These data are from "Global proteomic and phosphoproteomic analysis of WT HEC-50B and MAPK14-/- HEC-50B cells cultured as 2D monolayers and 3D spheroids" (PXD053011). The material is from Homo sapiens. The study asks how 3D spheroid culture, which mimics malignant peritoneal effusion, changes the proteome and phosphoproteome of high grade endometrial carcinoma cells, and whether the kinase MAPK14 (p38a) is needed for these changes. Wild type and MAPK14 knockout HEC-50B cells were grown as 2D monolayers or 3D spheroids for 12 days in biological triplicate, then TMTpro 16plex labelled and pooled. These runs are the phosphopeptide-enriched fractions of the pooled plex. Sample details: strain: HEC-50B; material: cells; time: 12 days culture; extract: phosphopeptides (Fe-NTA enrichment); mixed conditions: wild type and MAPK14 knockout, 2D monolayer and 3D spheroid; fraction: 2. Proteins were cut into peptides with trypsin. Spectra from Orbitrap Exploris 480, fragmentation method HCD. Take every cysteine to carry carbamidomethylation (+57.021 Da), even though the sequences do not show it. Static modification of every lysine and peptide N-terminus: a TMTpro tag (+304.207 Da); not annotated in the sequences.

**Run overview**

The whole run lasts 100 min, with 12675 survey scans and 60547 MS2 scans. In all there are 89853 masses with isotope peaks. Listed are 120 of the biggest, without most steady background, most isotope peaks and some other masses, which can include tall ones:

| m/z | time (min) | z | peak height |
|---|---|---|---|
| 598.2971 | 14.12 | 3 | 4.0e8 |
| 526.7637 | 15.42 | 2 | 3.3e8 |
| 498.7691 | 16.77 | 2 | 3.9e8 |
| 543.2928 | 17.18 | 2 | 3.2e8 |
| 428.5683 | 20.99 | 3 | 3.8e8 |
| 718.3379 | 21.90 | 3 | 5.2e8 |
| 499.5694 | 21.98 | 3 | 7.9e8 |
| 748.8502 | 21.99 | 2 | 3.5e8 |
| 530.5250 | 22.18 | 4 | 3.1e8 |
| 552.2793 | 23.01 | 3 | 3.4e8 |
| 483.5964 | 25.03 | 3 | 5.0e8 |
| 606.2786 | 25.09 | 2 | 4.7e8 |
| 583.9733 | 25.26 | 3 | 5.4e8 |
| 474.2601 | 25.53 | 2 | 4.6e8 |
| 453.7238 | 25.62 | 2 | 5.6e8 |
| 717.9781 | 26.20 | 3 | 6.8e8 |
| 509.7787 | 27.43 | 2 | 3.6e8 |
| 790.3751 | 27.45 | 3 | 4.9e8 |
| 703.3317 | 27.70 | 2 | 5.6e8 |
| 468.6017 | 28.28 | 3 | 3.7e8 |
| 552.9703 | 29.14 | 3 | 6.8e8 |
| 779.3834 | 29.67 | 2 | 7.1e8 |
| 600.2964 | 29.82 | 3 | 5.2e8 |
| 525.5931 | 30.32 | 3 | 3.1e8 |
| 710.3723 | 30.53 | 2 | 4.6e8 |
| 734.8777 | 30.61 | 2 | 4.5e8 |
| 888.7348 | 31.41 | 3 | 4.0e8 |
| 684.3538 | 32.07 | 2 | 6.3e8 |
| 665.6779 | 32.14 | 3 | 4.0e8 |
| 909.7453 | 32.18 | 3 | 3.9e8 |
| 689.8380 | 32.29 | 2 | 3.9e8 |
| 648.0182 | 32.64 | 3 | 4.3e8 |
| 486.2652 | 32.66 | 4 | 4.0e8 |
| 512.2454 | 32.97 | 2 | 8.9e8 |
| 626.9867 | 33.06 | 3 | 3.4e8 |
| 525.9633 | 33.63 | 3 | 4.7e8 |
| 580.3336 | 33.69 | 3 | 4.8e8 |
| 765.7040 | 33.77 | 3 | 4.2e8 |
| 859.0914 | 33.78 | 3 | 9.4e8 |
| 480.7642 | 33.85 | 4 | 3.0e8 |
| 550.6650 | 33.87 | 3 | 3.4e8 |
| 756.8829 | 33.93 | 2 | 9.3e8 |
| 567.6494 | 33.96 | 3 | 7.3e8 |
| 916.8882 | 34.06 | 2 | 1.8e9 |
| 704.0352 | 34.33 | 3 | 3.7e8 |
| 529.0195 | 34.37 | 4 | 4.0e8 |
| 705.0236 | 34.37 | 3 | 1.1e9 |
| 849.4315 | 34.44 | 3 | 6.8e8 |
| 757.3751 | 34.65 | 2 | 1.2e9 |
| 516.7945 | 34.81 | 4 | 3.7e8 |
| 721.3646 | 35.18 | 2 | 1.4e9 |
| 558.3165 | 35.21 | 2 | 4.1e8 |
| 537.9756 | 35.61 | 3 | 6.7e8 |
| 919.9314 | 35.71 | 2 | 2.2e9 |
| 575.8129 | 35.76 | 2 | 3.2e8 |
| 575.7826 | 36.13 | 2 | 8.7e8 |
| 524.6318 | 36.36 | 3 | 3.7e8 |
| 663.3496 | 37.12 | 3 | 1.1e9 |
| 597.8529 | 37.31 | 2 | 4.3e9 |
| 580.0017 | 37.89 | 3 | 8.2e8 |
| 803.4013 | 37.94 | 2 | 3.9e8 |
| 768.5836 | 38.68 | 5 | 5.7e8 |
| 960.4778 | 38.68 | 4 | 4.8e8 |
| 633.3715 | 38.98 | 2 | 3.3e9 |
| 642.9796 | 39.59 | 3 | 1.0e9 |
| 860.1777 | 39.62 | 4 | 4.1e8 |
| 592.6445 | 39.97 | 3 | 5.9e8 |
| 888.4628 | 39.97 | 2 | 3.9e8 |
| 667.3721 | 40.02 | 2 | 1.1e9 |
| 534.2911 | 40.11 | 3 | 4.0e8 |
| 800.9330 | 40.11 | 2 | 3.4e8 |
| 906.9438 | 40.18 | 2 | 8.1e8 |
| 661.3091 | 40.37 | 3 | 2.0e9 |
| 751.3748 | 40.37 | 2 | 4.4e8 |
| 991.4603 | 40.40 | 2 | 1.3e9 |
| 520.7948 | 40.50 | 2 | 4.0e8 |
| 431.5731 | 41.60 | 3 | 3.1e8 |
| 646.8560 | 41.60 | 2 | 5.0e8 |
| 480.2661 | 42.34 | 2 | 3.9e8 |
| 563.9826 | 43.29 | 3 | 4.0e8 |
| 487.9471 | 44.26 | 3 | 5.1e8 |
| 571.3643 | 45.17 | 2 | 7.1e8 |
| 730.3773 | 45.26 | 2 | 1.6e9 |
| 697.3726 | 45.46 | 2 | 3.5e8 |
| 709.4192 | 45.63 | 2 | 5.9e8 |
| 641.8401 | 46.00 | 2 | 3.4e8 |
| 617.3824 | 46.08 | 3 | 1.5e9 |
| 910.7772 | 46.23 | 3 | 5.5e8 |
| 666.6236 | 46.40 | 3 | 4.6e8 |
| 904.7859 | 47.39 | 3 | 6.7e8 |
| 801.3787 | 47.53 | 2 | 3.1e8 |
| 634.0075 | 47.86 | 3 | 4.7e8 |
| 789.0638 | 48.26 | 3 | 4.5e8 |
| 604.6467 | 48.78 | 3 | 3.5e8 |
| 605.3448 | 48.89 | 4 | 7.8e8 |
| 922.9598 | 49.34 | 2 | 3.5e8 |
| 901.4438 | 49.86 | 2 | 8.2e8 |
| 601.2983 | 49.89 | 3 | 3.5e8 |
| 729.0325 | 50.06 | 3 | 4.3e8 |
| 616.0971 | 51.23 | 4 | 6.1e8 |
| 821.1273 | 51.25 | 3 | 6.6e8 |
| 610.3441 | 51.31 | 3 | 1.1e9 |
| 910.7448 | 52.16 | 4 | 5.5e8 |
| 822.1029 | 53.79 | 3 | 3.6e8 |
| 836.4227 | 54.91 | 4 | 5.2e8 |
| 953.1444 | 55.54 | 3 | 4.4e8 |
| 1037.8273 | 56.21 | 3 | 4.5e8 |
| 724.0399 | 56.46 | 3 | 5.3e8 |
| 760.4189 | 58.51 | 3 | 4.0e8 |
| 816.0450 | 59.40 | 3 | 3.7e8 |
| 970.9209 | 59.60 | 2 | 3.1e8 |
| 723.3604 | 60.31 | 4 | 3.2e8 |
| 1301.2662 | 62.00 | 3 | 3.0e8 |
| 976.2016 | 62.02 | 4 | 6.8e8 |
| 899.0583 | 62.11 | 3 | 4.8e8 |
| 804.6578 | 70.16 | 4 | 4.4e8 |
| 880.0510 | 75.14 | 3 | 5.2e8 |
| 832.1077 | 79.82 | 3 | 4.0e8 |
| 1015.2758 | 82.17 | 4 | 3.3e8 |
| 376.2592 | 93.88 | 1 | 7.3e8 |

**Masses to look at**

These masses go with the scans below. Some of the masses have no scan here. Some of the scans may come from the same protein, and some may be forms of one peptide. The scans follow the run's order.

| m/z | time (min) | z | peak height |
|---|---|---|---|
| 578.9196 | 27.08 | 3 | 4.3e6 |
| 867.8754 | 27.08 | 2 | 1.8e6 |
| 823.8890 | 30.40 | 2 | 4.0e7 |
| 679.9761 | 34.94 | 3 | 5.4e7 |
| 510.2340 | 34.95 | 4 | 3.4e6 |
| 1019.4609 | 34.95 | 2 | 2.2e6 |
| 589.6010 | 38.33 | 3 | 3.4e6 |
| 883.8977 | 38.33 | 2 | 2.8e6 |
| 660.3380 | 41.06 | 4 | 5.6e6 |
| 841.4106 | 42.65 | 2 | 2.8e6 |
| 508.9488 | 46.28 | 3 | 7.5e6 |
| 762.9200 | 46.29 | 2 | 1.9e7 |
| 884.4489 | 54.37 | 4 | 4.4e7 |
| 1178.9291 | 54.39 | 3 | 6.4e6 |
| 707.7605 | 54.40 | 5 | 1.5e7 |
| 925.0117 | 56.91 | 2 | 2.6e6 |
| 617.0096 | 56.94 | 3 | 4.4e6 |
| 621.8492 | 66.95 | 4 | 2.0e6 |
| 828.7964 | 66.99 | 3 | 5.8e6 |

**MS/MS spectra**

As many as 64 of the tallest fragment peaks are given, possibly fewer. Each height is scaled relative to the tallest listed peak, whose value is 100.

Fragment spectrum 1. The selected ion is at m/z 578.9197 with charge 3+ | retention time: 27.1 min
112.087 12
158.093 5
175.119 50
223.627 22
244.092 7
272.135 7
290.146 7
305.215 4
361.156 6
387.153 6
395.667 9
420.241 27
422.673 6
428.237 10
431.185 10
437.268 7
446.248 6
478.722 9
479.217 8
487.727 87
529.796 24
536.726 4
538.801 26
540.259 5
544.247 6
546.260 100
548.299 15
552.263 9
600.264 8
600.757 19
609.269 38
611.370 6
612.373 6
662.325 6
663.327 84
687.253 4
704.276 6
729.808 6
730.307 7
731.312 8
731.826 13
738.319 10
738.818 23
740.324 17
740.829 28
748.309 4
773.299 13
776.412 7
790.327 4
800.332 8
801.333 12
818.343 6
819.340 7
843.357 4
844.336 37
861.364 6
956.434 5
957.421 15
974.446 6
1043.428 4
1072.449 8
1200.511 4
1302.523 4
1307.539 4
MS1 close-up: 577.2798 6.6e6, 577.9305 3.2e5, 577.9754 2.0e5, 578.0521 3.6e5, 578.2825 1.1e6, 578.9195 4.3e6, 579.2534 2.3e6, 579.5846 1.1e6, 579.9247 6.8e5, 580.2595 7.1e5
Explained peaks: y_1 +R (175.119); y_2 +D (290.146); y_3 +R (446.248); y_3²⁺ (223.627); y_5²⁺ +CD (361.156); b_1 +D (420.241); b_2 +Q (548.299); b_3 +D (663.327); b_4 +L (776.412); y_1-NH3 (158.093); y_2-H2O (272.135); y_3-H2O (428.237); y_4-NH3 (544.247); y_5-NH3 (704.276); y_6-H3PO4 (790.327); y_6-H3PO4²⁺ (395.667); y_7-H3PO4 (861.364); y_7-H3PO4²⁺ (431.185); y_8-H3PO4 (974.446); y_8-H3PO4²⁺ (487.727); y_10-H3PO4²⁺ (609.269); b_10-H3PO4²⁺ (731.826); p-H3PO4³⁺ (546.260); internal QD (244.092); Imm-R-NH3 (112.087); whole tag (305.215)
Peptide: DQDLAS[+79.9663]CDRDR - 0.99
From: Putative RNA-binding protein Luc7-like 2 (LUC7L2, Q9Y383)

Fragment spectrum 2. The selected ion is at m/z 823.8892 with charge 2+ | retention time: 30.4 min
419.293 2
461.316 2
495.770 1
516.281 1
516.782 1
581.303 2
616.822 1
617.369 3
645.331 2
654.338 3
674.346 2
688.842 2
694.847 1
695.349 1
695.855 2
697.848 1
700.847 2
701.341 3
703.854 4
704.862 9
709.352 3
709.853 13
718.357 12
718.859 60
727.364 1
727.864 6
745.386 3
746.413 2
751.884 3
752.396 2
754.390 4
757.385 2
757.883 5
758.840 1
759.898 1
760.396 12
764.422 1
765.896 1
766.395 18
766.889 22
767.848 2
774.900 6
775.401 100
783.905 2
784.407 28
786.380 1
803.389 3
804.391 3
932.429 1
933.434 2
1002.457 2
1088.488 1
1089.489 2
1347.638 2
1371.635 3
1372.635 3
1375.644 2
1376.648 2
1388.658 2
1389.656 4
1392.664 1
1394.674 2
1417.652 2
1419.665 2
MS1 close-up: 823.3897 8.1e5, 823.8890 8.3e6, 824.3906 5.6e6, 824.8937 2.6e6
Explained peaks: y_6 (674.346); y_7 +E (803.389); y_8 +E (932.429); b_1 +R (461.316); y_9-NH3 (1002.457); y_10-H3PO4 (1088.488); b_3-H3PO4 (617.369); b_4-H3PO4 (746.413); b_6-H3PO4²⁺ (516.281); b_10-H3PO4²⁺ (709.352); p-H3PO4²⁺ (774.900); b_6-H3PO4²⁺+i (516.782)
Peptide: RS[+79.9663]SEEREAGEI - 0.50; alternatively RSS[+79.9663]EEREAGEI - 0.40
The doubt is over which residue is modified.
From: Putative RNA-binding protein Luc7-like 2 (LUC7L2, Q9Y383)

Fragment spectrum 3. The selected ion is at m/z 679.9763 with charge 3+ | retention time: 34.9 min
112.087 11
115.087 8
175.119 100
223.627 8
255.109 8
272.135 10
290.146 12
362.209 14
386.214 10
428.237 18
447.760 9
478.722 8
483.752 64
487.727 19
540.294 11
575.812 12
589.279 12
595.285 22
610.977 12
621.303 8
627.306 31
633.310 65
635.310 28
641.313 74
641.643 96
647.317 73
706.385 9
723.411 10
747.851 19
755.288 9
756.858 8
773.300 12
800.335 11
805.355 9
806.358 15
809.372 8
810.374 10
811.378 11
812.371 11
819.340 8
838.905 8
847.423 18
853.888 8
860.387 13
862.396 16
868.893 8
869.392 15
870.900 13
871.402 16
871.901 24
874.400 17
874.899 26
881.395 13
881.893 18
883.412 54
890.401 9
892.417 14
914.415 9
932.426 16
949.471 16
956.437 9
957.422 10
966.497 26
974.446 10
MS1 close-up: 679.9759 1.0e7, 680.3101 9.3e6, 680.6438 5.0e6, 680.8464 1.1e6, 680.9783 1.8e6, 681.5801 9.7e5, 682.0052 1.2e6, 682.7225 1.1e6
Relative to scan 1, the neutral mass is about 303.17 Da heavier. Shared peaks include that scan's y_1, y_2 and y_3²⁺. Moved by the same mass: scan 1's b_1 to 723.411 (b_3 here), b_3 to 966.497 (b_5 here).
Explained peaks: y_1 +R (175.119); y_2 +D (290.146); y_3²⁺ +R (223.627); b_3 +FRD (723.411); b_3²⁺ (362.209); b_5 +QD (966.497); b_5²⁺ (483.752); b_6²⁺ +L (540.294); b_7²⁺ +A (575.812); b_11²⁺ (874.899); y_2-H2O (272.135); y_3-H2O (428.237); y_8-H3PO4 (974.446); y_8-H3PO4²⁺ (487.727); b_3-NH3 (706.385); b_5-NH3 (949.471); b_10-H3PO4²⁺ (747.851); b_12-H3PO4²⁺ (883.412); p-H3PO4³⁺ (647.317); Imm-R-NH3 (112.087)
Peptide: FRDQDLAS[+79.9663]CDRDR - 0.99
From: Putative RNA-binding protein Luc7-like 2 (LUC7L2, Q9Y383)

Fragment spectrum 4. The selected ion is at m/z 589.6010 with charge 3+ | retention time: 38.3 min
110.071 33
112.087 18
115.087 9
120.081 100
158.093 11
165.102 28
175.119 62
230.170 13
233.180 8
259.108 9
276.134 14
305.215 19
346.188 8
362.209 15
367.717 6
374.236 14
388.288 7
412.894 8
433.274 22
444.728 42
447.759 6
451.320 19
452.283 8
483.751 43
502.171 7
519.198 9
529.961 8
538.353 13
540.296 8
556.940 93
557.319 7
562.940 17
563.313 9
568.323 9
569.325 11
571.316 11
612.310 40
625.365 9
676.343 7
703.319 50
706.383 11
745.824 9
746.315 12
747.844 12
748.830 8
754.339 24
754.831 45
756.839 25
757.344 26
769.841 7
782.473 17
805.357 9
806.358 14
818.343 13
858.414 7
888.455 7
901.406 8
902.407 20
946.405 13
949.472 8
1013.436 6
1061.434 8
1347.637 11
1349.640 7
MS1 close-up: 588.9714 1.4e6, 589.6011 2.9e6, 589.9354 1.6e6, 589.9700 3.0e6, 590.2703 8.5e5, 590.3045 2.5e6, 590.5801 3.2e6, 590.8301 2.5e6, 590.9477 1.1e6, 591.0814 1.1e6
Compared with scan 3, this peptide measures about 271.13 Da lighter. Recurring here: scan 3's b_3²⁺, b_5²⁺, b_6²⁺ and y_1. Moved by the same mass: that scan's b_3 to 452.283 (b_1 here).
Explained peaks: y_1 +R (175.119); b_1 +F (452.283); b_3²⁺ +RD (362.209); b_5²⁺ +QD (483.751); b_6²⁺ +L (540.296); y_1-NH3 (158.093); y_4-H3PO4 (519.198); y_6-H3PO4 (703.319); y_7-H3PO4 (818.343); y_8-H3PO4 (946.405); y_9-H3PO4 (1061.434); b_3-NH3 (706.383); b_5-NH3 (949.472); p-H3PO4³⁺ (556.940); Imm-R-NH3 (112.087); Imm-F (120.081); whole tag (305.215)
Peptide: FRDQDLAS[+79.9663]CDR - 0.98
From: Putative RNA-binding protein Luc7-like 2 (LUC7L2, Q9Y383)

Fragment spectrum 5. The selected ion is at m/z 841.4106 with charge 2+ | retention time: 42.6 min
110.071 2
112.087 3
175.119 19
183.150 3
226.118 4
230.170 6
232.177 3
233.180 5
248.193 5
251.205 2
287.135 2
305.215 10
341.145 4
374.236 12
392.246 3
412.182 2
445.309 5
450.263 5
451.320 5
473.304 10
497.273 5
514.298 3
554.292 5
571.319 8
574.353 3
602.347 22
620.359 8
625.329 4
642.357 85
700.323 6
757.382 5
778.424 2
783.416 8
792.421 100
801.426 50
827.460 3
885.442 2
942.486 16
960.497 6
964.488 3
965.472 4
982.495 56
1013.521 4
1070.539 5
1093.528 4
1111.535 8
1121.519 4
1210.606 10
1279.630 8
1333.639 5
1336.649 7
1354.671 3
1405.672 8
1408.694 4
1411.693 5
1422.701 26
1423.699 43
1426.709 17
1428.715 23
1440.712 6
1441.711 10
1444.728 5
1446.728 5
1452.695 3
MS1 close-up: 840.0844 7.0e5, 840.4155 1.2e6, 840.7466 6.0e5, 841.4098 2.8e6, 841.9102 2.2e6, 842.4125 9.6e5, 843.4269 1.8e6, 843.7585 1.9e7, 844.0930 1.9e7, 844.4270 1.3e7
Explained peaks: y_1 +R (175.119); y_4 +PLE (514.298); y_5 +G (571.319); y_6 +A (642.357); y_7 +D (757.382); y_8 +Q (885.442); y_9 +P (982.495); y_10 +E (1111.535); y_11 +V (1210.606); b_3 +S[+79.9663]VE (700.323); y_2-NH3 (287.135); y_4-NH3 (497.273); y_5-NH3 (554.292); y_6-NH3 (625.329); y_9-H2O (964.488); y_9-NH3 (965.472); y_10-H2O (1093.528); b_2-H3PO4 (473.304); b_3-H3PO4 (602.347); b_5-H3PO4 (827.460); b_6-H3PO4 (942.486); b_7-H3PO4 (1013.521); b_8-H3PO4 (1070.539); p-H3PO4²⁺ (792.421); internal PQ (226.118); internal PQD (341.145); internal PQDA (412.182); Imm-R-NH3 (112.087); whole tag (305.215)
Peptide: S[+79.9663]VEPQDAGPLER - 0.99
From: Opioid growth factor receptor (OGFR, Q9NZT2)

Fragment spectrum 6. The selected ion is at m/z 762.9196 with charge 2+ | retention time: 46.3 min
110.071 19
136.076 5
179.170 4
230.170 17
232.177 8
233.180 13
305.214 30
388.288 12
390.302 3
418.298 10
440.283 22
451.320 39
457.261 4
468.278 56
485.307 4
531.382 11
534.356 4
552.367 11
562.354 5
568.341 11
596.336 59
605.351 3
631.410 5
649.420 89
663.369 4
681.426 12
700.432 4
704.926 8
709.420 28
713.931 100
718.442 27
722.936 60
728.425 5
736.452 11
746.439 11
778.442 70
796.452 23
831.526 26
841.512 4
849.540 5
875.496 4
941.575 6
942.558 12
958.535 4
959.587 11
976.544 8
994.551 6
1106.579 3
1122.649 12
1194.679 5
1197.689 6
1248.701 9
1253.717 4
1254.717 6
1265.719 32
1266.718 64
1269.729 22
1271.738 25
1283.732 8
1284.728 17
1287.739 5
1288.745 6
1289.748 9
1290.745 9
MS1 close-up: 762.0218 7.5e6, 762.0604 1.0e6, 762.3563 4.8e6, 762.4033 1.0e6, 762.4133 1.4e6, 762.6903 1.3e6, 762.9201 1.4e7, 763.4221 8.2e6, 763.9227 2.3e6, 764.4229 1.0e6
Explained peaks: y_1 +K (451.320); y_2 +T (552.367); y_3 +P (649.420); b_1 +Y (468.278); b_2 +Q (596.336); b_3 +L (709.420); y_2-H2O (534.356); y_3-H2O (631.410); y_4-H3PO4 (718.442); y_5-H3PO4 (831.526); y_6-H3PO4 (959.587); b_4-H3PO4 (778.442); b_5-H3PO4 (875.496); b_6-H3PO4 (976.544); a_1 (440.283); a_2 (568.341); a_3 (681.426); p-H3PO4²⁺ (713.931); Imm-Y (136.076); whole tag (305.214)
Peptide: YQLS[+79.9663]PTK - 0.99
From: Nibrin (NBN, O60934)

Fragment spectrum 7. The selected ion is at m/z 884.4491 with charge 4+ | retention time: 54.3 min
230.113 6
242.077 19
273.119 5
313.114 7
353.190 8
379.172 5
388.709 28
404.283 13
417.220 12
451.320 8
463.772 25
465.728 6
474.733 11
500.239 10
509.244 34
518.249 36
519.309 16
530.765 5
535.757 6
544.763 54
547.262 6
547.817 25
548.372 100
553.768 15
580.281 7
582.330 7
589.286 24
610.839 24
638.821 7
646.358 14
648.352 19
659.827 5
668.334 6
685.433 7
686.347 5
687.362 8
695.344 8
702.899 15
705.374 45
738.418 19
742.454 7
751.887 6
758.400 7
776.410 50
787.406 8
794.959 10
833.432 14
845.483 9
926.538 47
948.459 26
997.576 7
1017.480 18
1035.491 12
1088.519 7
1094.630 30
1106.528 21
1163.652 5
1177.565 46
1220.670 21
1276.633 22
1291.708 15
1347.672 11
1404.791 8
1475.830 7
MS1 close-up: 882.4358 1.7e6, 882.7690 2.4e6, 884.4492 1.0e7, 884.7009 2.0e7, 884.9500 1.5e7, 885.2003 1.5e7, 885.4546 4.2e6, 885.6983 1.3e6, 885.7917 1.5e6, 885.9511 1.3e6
Explained peaks: y_1 +K (451.320); y_2 +P (548.372); y_3 +H (685.433); y_4 +G (742.454); y_6 +PS (926.538); y_6²⁺ (463.772); y_7 +A (997.576); y_8 +P (1094.630); y_8²⁺ (547.817); y_10²⁺ +GS[+79.9663] (659.827); y_11²⁺ +A (695.344); y_12²⁺ +L (751.887); y_13²⁺ +A (787.406); b_1 +V (404.283); b_2 +D (519.309); b_3 +E (648.352); b_4 +G (705.374); b_5 +A (776.410); b_6 +G (833.432); b_7 +D (948.459); b_8 +S (1035.491); b_9 +A (1106.528); b_10 +A (1177.565); b_11 +V (1276.633); b_12 +A (1347.672); y_9-H3PO4 (1163.652); y_9-H3PO4²⁺ (582.330); y_10-H3PO4 (1220.670); y_10-H3PO4²⁺ (610.839); y_11-H3PO4 (1291.708); y_11-H3PO4²⁺ (646.358); y_11-H2O²⁺ (686.347); y_12-H3PO4 (1404.791); y_12-H3PO4²⁺ (702.899); y_13-H3PO4 (1475.830); y_13-H3PO4²⁺ (738.418); y_14-H3PO4²⁺ (794.959); y_15-H3PO4²⁺ (845.483); b_4-H2O (687.362); b_5-H2O (758.400); b_8-H2O (1017.480); b_9-H2O (1088.519); internal QT (230.113); internal ASGG (273.119); internal PSGH (379.172); internal PAPSGH (547.262)
Peptide: VDEGAGDSAAVASGGAQTLALAGS[+79.9663]PAPSGHPK - 0.99
From: Opioid growth factor receptor (OGFR, Q9NZT2)

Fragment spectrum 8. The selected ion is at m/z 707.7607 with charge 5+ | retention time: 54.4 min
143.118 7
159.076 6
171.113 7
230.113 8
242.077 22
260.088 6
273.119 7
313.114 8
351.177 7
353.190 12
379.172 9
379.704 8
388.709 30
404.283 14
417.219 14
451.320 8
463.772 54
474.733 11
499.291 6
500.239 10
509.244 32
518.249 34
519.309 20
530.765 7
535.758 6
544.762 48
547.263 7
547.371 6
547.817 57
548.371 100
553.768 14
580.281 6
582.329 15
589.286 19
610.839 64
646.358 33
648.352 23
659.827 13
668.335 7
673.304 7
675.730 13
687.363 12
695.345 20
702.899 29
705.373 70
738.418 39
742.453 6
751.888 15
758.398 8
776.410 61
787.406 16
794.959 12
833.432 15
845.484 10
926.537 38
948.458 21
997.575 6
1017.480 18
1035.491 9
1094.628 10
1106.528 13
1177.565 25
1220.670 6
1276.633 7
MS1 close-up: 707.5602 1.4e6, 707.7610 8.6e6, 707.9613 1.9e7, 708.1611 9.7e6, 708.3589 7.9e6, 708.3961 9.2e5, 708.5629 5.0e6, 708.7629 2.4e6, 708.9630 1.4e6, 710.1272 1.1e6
The same neutral mass as scan 7, at another charge and at about the same time. The peaks in common include scan 7's y_6²⁺, y_7, y_8, y_8²⁺, y_10²⁺, y_11²⁺, y_12²⁺ and y_13²⁺.
Explained peaks: y_1 +K (451.320); y_2 +P (548.371); y_4 +GH (742.453); y_6 +PS (926.537); y_6²⁺ (463.772); y_7 +A (997.575); y_7²⁺ (499.291); y_8 +P (1094.628); y_8²⁺ (547.817); y_10²⁺ +GS[+79.9663] (659.827); y_11²⁺ +A (695.345); y_12²⁺ +L (751.888); y_13²⁺ +A (787.406); b_1 +V (404.283); b_2 +D (519.309); b_3 +E (648.352); b_4 +G (705.373); b_5 +A (776.410); b_6 +G (833.432); b_7 +D (948.458); b_8 +S (1035.491); b_9 +A (1106.528); b_10 +A (1177.565); b_11 +V (1276.633); y_9-H3PO4²⁺ (582.329); y_10-H3PO4 (1220.670); y_10-H3PO4²⁺ (610.839); y_11-H3PO4²⁺ (646.358); y_12-H3PO4²⁺ (702.899); y_13-H3PO4²⁺ (738.418); y_14-H3PO4²⁺ (794.959); y_15-H3PO4²⁺ (845.484); b_4-H2O (687.363); b_5-H2O (758.398); b_8-H2O (1017.480); internal AV-CO (143.118); internal SA (159.076); internal AV (171.113); internal QT (230.113); internal GDS-H2O (242.077); internal GDS (260.088); internal ASGG (273.119); internal PSGH (379.172); internal PAPSGH (547.263)
Peptide: VDEGAGDSAAVASGGAQTLALAGS[+79.9663]PAPSGHPK - 0.99
From: Opioid growth factor receptor (OGFR, Q9NZT2)

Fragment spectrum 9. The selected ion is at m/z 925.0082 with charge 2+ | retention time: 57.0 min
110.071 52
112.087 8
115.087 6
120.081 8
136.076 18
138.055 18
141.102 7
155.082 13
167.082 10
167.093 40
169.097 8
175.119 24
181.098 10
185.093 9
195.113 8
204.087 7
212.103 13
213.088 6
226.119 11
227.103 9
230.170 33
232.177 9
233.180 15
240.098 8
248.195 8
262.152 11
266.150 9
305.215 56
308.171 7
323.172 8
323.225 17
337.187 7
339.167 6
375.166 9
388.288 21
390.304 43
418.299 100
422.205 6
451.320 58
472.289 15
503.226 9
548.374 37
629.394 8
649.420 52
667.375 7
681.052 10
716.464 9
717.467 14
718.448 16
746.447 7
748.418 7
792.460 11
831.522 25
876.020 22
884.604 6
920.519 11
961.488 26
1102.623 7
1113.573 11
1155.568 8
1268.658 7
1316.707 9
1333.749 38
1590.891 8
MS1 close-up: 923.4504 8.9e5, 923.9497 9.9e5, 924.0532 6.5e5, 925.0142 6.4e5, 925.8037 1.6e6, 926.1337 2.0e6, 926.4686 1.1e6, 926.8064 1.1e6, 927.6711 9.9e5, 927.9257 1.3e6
Relative to scan 6, this peptide measures about 324.18 Da heavier. Recurring here: scan 6's y_1 and y_3. Moved by the same mass: that scan's b_1 to 792.460 (b_4 here), b_2 to 920.519 (b_5 here).
Explained peaks: y_1 +K (451.320); y_3 +PT (649.420); b_1 +I (418.299); b_3 +PN (629.394); b_4 +Y (792.460); b_5 +Q (920.519); y_4-H3PO4 (718.448); y_5-H3PO4 (831.522); y_9-H3PO4 (1333.749); y_9-H3PO4²⁺ (667.375); b_7-H3PO4 (1102.623); a_1 (390.304); p-H3PO4²⁺ (876.020); internal PNY (375.166); internal PNYQ (503.226); Imm-Y (136.076); whole tag (305.215)
Peptide: IPNYQLS[+79.9663]PTK - 0.98
From: Nibrin (NBN, O60934)

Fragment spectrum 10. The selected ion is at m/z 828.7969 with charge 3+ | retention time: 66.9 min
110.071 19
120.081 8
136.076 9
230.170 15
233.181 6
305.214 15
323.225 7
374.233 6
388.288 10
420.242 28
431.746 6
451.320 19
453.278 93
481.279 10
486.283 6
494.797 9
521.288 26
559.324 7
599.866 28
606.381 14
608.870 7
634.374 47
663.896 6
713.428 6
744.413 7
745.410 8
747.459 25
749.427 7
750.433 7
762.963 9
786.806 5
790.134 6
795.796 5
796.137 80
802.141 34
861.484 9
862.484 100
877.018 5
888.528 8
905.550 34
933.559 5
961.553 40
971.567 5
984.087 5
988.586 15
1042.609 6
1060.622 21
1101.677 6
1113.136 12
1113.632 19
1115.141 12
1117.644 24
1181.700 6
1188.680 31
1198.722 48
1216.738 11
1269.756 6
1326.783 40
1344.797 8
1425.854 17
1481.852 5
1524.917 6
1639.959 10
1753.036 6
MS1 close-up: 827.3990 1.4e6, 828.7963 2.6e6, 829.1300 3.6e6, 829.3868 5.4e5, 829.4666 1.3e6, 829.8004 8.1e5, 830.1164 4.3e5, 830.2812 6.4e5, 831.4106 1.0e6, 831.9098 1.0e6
Explained peaks: y_1 +K (451.320); y_5 (905.550); y_5²⁺ (453.278); b_1 +D (420.242); b_2 +T (521.288); b_3 +I (634.374); b_4 +I (747.459); b_5 +D (862.484); b_6 +V (961.553); b_7 +V (1060.622); b_8 +G (1117.644); b_9 +A (1188.680); y_5-NH3 (888.528); y_6-H3PO4 (988.586); y_6-H3PO4²⁺ (494.797); y_7-H3PO4 (1101.677); y_8-H3PO4 (1198.722); y_8-H3PO4²⁺ (599.866); y_9-H3PO4 (1269.756); y_10-H3PO4 (1326.783); y_10-H3PO4²⁺ (663.896); y_11-H3PO4 (1425.854); y_11-H3PO4²⁺ (713.428); y_12-H3PO4 (1524.917); y_12-H3PO4²⁺ (762.963); y_13-H3PO4 (1639.959); y_14-H3PO4 (1753.036); y_14-H3PO4²⁺ (877.018); y_15-H3PO4²⁺ (933.559); y_16-H3PO4²⁺ (984.087); b_7-H2O (1042.609); b_12-H3PO4 (1481.852); a_3 (606.381); p-H3PO4³⁺ (796.137); whole tag (305.214)
Peptide: DTIIDVVGAPLT[+79.9663]PNSRK - 0.99
From: DNA methyltransferase 1-associated protein 1 (DMAP1, Q9NPF5)

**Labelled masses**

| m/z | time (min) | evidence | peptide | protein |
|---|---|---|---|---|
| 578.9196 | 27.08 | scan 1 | DQDLAS[+79.9663]CDRDR | LUC7L2 |
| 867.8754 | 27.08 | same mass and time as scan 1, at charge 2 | DQDLAS[+79.9663]CDRDR | LUC7L2 |
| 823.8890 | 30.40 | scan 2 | RS[+79.9663]SEEREAGEI (site uncertain) | LUC7L2 |
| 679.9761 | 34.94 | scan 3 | FRDQDLAS[+79.9663]CDRDR | LUC7L2 |
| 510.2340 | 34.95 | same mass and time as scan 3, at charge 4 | FRDQDLAS[+79.9663]CDRDR | LUC7L2 |
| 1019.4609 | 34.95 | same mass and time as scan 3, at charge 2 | FRDQDLAS[+79.9663]CDRDR | LUC7L2 |
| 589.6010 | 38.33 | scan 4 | FRDQDLAS[+79.9663]CDR | LUC7L2 |
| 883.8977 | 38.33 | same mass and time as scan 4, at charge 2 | FRDQDLAS[+79.9663]CDR | LUC7L2 |
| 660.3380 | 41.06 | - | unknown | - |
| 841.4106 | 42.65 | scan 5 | S[+79.9663]VEPQDAGPLER | OGFR |
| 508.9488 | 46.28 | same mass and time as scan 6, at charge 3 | YQLS[+79.9663]PTK | NBN |
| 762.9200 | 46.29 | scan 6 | YQLS[+79.9663]PTK | NBN |
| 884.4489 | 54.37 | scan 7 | VDEGAGDSAAVASGGAQTLALAGS[+79.9663]PAPSGHPK | OGFR |
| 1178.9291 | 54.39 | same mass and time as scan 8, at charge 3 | VDEGAGDSAAVASGGAQTLALAGS[+79.9663]PAPSGHPK | OGFR |
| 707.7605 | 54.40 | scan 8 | VDEGAGDSAAVASGGAQTLALAGS[+79.9663]PAPSGHPK | OGFR |
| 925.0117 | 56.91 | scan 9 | IPNYQLS[+79.9663]PTK | NBN |
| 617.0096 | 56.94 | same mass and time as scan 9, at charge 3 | IPNYQLS[+79.9663]PTK | NBN |
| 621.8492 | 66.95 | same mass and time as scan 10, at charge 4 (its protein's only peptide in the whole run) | DTIIDVVGAPLT[+79.9663]PNSRK | DMAP1 (rests on one peptide) |
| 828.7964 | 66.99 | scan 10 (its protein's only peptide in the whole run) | DTIIDVVGAPLT[+79.9663]PNSRK | DMAP1 (rests on one peptide) |

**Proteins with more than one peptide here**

- Scans 1, 2, 3 and 4: 4 peptides of Putative RNA-binding protein Luc7-like 2 (LUC7L2, Q9Y383). These scans cover residues 340-352 and 382-392 of its 392 residues.
- Scans 5, 7 and 8: 2 peptides of Opioid growth factor receptor (OGFR, Q9NZT2). These scans cover residues 349-360 and 461-492 of its 677 residues.
- Scans 6 and 9: 2 peptides of Nibrin (NBN, O60934). These scans cover residues 426-435 of its 754 residues.